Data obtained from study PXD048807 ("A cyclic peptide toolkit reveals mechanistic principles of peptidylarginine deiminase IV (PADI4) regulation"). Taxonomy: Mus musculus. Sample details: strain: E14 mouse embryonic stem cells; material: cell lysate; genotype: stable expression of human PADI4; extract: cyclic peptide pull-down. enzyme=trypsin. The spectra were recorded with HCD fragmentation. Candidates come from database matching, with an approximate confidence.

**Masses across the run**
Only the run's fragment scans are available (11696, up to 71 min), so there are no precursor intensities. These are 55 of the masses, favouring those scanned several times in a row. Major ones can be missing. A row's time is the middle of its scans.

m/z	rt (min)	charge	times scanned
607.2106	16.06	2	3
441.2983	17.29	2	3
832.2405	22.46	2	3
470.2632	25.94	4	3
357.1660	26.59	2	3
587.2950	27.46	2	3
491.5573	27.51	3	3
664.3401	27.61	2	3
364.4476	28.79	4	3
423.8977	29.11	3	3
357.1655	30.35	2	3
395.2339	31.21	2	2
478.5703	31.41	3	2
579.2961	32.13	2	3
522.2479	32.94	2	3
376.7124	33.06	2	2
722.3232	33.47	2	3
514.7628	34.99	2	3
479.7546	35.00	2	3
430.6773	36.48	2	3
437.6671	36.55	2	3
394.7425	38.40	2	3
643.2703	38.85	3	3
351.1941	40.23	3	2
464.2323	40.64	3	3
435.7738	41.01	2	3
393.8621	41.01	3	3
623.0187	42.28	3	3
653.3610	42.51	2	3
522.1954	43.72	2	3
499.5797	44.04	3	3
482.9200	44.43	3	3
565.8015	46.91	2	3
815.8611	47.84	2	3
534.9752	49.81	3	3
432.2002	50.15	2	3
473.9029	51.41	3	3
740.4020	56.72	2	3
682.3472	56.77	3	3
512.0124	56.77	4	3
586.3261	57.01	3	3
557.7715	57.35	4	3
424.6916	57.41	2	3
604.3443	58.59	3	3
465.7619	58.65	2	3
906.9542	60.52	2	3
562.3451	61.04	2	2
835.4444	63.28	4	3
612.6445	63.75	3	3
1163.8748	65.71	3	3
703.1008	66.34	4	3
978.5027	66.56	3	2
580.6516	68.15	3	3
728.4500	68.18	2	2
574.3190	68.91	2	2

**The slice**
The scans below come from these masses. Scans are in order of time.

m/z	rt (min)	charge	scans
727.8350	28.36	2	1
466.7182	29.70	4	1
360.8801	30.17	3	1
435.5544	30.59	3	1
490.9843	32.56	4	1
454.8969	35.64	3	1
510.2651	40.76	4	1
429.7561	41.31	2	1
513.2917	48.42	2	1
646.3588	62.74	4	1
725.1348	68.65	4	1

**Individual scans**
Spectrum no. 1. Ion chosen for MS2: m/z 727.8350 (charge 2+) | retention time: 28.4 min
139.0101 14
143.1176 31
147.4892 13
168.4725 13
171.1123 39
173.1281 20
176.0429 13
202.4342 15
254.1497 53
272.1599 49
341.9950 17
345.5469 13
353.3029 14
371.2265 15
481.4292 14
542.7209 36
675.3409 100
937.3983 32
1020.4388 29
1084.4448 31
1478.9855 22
Suggested sequence: AVTVM[+15.9949]M[+15.9949]DPSSTQR
How sure: 90%
Ion assignments:
m/z 675.3409: y(6)
m/z 254.1497: b(3)-H2O
m/z 272.1599: b(3)
m/z 171.1123: b(2)
m/z 542.7209: y(9)(2+)
m/z 937.3983: y(8)
m/z 1084.4448: y(9)
m/z 143.1176: a(2)
m/z 1020.4388: y(9)-CH4SO
m/z 371.2265: b(4)

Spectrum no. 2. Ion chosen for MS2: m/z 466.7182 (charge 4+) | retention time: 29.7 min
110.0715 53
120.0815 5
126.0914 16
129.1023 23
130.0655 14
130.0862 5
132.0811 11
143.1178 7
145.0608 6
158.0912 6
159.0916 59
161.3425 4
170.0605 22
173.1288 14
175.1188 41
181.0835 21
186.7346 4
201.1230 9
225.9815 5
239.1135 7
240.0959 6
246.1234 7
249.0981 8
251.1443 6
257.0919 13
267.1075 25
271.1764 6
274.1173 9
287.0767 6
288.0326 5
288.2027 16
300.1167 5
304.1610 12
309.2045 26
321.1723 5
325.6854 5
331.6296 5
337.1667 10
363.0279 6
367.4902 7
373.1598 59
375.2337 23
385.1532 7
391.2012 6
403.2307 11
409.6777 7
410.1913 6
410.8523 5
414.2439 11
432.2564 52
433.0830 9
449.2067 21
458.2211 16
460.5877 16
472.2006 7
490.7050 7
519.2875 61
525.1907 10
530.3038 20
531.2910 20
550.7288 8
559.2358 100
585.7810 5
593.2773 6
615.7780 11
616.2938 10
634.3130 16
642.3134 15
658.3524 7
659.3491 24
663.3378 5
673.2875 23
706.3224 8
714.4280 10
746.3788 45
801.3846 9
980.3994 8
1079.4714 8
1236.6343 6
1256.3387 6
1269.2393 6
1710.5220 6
Suggested sequence: HEEEHRPSDLDSGSIR
How sure: 99%
Ion assignments:
m/z 559.2358: b(9)(2+)
m/z 519.2875: y(5)
m/z 373.1598: b(9)(3+)
m/z 110.0715: imm H
m/z 432.2564: y(4)
m/z 175.1188: y(1)
m/z 267.1075: b(2)
m/z 673.2875: b(11)(2+)
m/z 375.2337: y(3)
m/z 288.2027: y(2)
m/z 634.3130: y(6)
m/z 173.1288: internal-SI-CO
m/z 615.7780: b(10)(2+)
m/z 414.2439: y(4)-H2O
m/z 525.1907: b(4)
m/z 201.1230: internal-SI
m/z 550.7288: b(9)-NH3(2+)
m/z 249.0981: b(2)-H2O
m/z 409.6777: b(6)(2+)
m/z 239.1135: a(2)
m/z 271.1764: y(2)-NH3
m/z 145.0608: internal-SG
m/z 251.1443: y(5)-H2O(2+)
m/z 158.0912: y(1)-NH3
m/z 300.1167: internal-PSD
m/z 410.8523: b(10)(3+)
m/z 331.6296: b(5)(2+)

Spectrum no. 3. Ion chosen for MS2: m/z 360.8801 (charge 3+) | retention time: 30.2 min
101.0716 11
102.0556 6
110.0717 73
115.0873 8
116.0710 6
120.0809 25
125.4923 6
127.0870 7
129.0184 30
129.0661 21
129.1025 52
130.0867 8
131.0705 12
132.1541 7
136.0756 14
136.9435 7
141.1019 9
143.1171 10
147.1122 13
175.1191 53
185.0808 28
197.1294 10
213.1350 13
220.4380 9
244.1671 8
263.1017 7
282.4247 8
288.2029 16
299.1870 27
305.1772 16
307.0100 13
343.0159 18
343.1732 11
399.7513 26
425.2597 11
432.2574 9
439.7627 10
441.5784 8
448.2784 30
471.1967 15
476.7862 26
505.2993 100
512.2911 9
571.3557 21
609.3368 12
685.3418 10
Suggested sequence: AGGPARPVSLR
How sure: 99%
Ion assignments:
m/z 505.2993: y(10)(2+)
m/z 175.1191: y(1)
m/z 448.2784: y(8)(2+)
m/z 299.1870: y(8)(3+)
m/z 399.7513: y(7)(2+)
m/z 476.7862: y(9)(2+)
m/z 129.0661: b(2)
m/z 571.3557: y(5)
m/z 288.2029: y(2)
m/z 101.0716: a(2)
m/z 439.7627: y(8)-NH3(2+)

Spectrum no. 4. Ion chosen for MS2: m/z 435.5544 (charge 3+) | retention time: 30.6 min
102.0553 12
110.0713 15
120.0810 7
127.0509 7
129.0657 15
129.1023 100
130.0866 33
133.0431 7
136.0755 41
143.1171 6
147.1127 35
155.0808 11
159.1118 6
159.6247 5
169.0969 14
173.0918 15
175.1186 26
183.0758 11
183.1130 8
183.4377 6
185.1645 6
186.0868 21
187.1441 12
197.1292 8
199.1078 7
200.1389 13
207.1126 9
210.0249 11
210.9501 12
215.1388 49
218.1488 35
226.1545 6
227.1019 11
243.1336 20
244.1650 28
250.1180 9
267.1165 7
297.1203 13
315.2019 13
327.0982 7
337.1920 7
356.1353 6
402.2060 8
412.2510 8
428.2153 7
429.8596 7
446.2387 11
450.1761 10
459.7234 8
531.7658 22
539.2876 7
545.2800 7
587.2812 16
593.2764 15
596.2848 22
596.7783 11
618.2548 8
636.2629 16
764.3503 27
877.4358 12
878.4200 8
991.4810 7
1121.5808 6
Suggested sequence: LEANLKEC[+57.0215]EAK
How sure: 99%
Ion assignments:
m/z 129.1023: y(1)-H2O
m/z 215.1388: a(2)
m/z 147.1127: y(1)
m/z 218.1488: y(2)
m/z 130.0866: y(1)-NH3
m/z 764.3503: y(6)
m/z 596.2848: y(10)(2+)
m/z 531.7658: y(9)(2+)
m/z 243.1336: b(2)
m/z 636.2629: y(5)
m/z 587.2812: y(10)-H2O(2+)
m/z 200.1389: y(2)-H2O
m/z 877.4358: y(7)
m/z 102.0553: imm E
m/z 618.2548: y(5)-H2O
m/z 991.4810: y(8)
m/z 428.2153: b(4)
m/z 133.0431: imm C(cam)

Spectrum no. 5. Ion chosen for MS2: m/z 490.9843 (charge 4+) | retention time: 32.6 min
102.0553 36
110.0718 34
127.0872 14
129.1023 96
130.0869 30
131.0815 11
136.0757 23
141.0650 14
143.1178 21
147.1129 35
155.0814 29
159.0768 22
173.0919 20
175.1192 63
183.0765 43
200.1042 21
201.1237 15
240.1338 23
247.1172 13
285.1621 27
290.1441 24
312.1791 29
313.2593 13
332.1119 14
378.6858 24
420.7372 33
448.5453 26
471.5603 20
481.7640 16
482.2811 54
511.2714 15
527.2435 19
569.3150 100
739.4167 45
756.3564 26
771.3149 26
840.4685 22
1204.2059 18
Suggested sequence: EAEKSEDSSGTTGLSGLHR
How sure: 90%
Ion assignments:
m/z 569.3150: y(5)
m/z 175.1192: y(1)
m/z 482.2811: y(4)
m/z 739.4167: y(7)
m/z 183.0765: b(2)-H2O
m/z 102.0553: a(1)
m/z 110.0718: imm H
m/z 420.7372: y(8)(2+)
m/z 312.1791: y(2)
m/z 285.1621: y(5)(2+)
m/z 771.3149: b(7)-H2O
m/z 840.4685: y(8)
m/z 159.0768: internal-GT
m/z 173.0919: a(2)
m/z 527.2435: b(5)-H2O
m/z 201.1237: internal-LS
m/z 141.0650: internal-GT-H2O
m/z 131.0815: internal-GT-CO

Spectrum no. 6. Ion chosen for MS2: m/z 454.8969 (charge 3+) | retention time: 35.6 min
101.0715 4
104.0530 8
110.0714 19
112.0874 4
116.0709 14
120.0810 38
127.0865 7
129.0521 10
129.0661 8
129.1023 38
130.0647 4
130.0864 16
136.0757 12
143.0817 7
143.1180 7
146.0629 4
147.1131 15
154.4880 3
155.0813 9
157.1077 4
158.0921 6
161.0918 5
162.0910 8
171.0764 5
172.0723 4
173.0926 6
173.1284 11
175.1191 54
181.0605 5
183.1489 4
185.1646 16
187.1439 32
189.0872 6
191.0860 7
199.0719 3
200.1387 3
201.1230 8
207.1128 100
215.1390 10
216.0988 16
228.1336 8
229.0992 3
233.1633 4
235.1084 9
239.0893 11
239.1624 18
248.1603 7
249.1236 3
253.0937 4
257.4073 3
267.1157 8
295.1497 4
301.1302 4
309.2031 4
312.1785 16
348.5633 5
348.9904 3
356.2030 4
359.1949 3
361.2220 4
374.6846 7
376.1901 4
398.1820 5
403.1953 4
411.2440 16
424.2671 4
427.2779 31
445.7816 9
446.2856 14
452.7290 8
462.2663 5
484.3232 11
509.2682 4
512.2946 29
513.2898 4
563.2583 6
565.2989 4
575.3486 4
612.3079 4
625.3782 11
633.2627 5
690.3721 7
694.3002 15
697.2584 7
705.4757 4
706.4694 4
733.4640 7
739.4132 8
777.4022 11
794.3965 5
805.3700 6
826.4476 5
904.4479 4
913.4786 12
Suggested sequence: SFTNSSNLTVHR
How sure: 99%
Ion assignments:
m/z 207.1128: a(2)
m/z 175.1191: y(1)
m/z 120.0810: imm F
m/z 512.2946: y(4)
m/z 110.0714: imm H
m/z 312.1785: y(2)
m/z 411.2440: y(3)
m/z 913.4786: y(8)
m/z 625.3782: y(5)
m/z 235.1084: b(2)
m/z 739.4132: y(6)
m/z 158.0921: y(1)-NH3
m/z 826.4476: y(7)
m/z 112.0874: imm R-NH3
m/z 157.1077: y(1)-H2O
m/z 295.1497: y(2)-NH3

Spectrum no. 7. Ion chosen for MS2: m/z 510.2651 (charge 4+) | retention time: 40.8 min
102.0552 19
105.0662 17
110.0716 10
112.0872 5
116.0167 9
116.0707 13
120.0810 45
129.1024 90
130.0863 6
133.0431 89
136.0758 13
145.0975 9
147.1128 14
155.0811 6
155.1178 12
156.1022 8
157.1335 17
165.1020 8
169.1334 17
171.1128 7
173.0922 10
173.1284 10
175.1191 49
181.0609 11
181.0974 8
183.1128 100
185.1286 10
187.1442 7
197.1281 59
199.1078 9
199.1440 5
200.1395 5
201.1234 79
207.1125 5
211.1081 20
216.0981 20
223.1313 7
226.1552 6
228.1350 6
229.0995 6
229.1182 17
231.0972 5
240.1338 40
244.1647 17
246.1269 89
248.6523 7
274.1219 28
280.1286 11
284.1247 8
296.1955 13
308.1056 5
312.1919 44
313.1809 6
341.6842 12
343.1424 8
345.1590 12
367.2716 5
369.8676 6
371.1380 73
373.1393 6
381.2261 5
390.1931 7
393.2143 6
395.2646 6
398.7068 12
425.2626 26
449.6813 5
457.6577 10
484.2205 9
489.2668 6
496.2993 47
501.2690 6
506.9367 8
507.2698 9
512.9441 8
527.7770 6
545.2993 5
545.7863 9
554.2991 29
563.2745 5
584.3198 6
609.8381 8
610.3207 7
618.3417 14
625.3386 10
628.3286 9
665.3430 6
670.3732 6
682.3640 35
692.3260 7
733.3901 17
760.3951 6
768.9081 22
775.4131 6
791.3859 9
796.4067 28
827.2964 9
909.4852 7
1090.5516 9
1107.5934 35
Suggested sequence: EVC[+57.0215]LATEKPTINGEAIHR
How sure: 99%
Ion assignments:
m/z 133.0431: imm C(cam)
m/z 201.1234: a(2)
m/z 371.1380: b(3)-H2O
m/z 175.1191: y(1)
m/z 496.2993: y(4)
m/z 312.1919: internal-PTI
m/z 682.3640: y(6)
m/z 1107.5934: y(10)
m/z 554.2991: y(10)(2+)
m/z 796.4067: y(7)
m/z 425.2626: y(3)
m/z 768.9081: y(14)(2+)
m/z 211.1081: b(2)-H2O
m/z 102.0552: a(1)
m/z 229.1182: b(2)
m/z 733.3901: y(13)(2+)
m/z 618.3417: y(11)(2+)
m/z 345.1590: internal-C[+57.0215]LA
m/z 341.6842: y(6)(2+)
m/z 398.7068: y(7)(2+)
m/z 625.3386: y(5)
m/z 110.0716: imm H
m/z 545.7863: y(10)-NH3(2+)
m/z 1090.5516: y(10)-NH3
m/z 484.2205: b(4)-H2O
m/z 609.8381: y(11)-NH3(2+)
m/z 512.9441: y(14)(3+)
m/z 248.6523: y(4)(2+)
m/z 390.1931: y(7)-NH3(2+)
m/z 909.4852: y(8)
m/z 489.2668: y(13)(3+)
m/z 665.3430: y(6)-NH3
m/z 760.3951: y(14)-NH3(2+)
m/z 369.8676: y(10)(3+)
m/z 545.2993: y(10)-H2O(2+)
m/z 112.0872: imm R-NH3

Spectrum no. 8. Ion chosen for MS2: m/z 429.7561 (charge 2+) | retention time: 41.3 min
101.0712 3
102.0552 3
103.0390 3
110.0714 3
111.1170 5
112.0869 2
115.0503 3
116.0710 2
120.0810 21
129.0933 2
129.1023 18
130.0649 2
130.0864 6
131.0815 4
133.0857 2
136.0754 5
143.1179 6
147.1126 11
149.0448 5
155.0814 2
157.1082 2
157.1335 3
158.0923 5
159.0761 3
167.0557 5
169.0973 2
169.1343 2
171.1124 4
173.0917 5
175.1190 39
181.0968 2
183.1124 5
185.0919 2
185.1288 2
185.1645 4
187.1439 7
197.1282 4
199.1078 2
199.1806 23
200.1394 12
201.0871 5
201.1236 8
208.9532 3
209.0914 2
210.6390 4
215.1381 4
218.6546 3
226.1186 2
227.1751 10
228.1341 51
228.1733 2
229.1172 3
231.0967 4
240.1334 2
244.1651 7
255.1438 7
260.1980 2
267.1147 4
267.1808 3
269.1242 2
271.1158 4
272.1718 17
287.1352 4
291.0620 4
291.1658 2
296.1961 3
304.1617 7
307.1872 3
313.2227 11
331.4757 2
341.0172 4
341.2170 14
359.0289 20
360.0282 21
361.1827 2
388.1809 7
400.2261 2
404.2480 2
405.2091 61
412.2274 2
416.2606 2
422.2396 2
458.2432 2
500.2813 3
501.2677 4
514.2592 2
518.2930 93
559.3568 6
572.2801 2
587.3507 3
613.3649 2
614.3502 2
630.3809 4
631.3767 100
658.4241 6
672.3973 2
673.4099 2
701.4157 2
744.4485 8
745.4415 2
Suggested sequence: GGILITER
How sure: 99%
Ion assignments:
m/z 631.3767: y(5)
m/z 518.2930: y(4)
m/z 405.2091: y(3)
m/z 228.1341: b(3)
m/z 175.1190: y(1)
m/z 199.1806: internal-IL-CO
m/z 341.2170: b(4)
m/z 200.1394: a(3)
m/z 313.2227: a(4)
m/z 227.1751: internal-IL
m/z 304.1617: y(2)
m/z 388.1809: y(3)-NH3
m/z 187.1439: internal-IT-CO
m/z 143.1179: internal-GI-CO
m/z 158.0923: y(1)-NH3
m/z 231.0967: internal-TE
m/z 287.1352: y(2)-NH3
m/z 197.1282: internal-IT-H2O
m/z 501.2677: y(4)-NH3
m/z 171.1124: internal-GI
m/z 215.1381: internal-IT
m/z 115.0503: b(2)
m/z 307.1872: y(5)-H2O(2+)
m/z 500.2813: y(4)-H2O
m/z 102.0552: imm E
m/z 614.3502: y(5)-NH3
m/z 613.3649: y(5)-H2O
m/z 157.1082: y(1)-H2O
m/z 112.0869: imm R-NH3

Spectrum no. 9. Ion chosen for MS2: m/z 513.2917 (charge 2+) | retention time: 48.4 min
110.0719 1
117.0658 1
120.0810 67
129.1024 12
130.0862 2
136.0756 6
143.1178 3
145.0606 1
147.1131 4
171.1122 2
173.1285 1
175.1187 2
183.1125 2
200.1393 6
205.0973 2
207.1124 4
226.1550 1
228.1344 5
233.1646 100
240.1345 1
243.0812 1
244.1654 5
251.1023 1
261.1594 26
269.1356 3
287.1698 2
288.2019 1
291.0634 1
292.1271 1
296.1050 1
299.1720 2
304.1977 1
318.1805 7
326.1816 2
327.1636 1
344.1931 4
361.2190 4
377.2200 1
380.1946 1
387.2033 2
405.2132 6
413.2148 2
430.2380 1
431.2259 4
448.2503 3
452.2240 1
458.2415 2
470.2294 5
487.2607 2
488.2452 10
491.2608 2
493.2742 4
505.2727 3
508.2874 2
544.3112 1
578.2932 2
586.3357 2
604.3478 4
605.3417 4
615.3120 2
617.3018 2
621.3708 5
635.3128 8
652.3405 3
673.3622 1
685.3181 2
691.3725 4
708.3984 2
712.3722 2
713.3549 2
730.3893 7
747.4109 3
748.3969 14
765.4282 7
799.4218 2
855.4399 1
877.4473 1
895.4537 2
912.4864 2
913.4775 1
Suggested sequence: no reliable match

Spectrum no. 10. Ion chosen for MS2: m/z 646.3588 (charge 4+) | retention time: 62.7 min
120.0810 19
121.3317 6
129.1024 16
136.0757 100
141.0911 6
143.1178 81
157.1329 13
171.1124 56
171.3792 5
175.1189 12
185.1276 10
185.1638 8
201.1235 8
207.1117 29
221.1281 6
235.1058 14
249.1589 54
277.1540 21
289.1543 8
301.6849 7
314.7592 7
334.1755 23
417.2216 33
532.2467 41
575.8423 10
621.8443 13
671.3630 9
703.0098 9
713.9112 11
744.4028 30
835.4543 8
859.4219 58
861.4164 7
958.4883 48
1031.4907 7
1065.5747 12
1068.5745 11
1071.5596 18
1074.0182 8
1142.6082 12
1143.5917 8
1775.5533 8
Suggested sequence: VAYISFGPHAGKLVAIVDVIDQNR
How sure: 99%
Ion assignments:
m/z 136.0757: imm Y
m/z 143.1178: a(2)
m/z 859.4219: y(7)
m/z 171.1124: b(2)
m/z 249.1589: internal-YI-CO
m/z 958.4883: y(8)
m/z 532.2467: y(4)
m/z 417.2216: y(3)
m/z 744.4028: y(6)
m/z 207.1117: internal-AY-CO
m/z 334.1755: b(3)
m/z 277.1540: internal-YI
m/z 120.0810: imm F
m/z 1071.5596: y(9)
m/z 235.1058: internal-AY
m/z 157.1329: internal-AI-CO
m/z 1142.6082: y(10)
m/z 175.1189: y(1)
m/z 1068.5745: y(20)(2+)
m/z 185.1276: internal-AI
m/z 671.3630: b(13)(2+)
m/z 201.1235: internal-IS

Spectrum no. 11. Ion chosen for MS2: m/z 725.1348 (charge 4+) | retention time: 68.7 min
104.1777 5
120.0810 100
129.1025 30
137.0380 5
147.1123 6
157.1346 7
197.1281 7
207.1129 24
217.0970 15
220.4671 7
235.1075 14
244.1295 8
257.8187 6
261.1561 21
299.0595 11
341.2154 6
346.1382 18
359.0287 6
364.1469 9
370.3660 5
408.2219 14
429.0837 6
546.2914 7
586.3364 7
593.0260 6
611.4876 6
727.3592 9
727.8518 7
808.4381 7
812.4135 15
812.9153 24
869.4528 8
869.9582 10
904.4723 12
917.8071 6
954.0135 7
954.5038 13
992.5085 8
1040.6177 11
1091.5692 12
Suggested sequence: FSEISADKLVALGLFSQHFNLATFNK
How sure: 90%
Ion assignments:
m/z 120.0810: imm F
m/z 129.1025: y(1)-H2O
m/z 812.9153: y(14)(2+) iso1
m/z 207.1129: a(2)
m/z 261.1561: y(2)
m/z 346.1382: b(3)-H2O
m/z 812.4135: y(14)(2+)
m/z 217.0970: b(2)-H2O
m/z 235.1075: b(2)
m/z 408.2219: y(3)
m/z 954.5038: y(8)
m/z 1091.5692: y(9)
m/z 904.4723: y(16)(2+)
m/z 364.1469: b(3)
m/z 727.3592: y(12)(2+)
m/z 244.1295: y(2)-NH3
m/z 546.2914: y(9)(2+)
m/z 954.0135: y(17)(2+)
m/z 917.8071: b(25)(3+)
m/z 341.2154: internal-VALG
m/z 147.1123: y(1)

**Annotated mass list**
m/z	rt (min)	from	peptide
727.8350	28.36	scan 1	AVTVM[+15.9949]M[+15.9949]DPSSTQR
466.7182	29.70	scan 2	HEEEHRPSDLDSGSIR
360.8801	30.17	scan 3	AGGPARPVSLR
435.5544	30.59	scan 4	LEANLKEC[+57.0215]EAK
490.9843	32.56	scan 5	EAEKSEDSSGTTGLSGLHR
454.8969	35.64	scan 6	SFTNSSNLTVHR
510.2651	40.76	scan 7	EVC[+57.0215]LATEKPTINGEAIHR
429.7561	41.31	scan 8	GGILITER
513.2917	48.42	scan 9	unknown
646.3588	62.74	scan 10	VAYISFGPHAGKLVAIVDVIDQNR
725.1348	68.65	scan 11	FSEISADKLVALGLFSQHFNLATFNK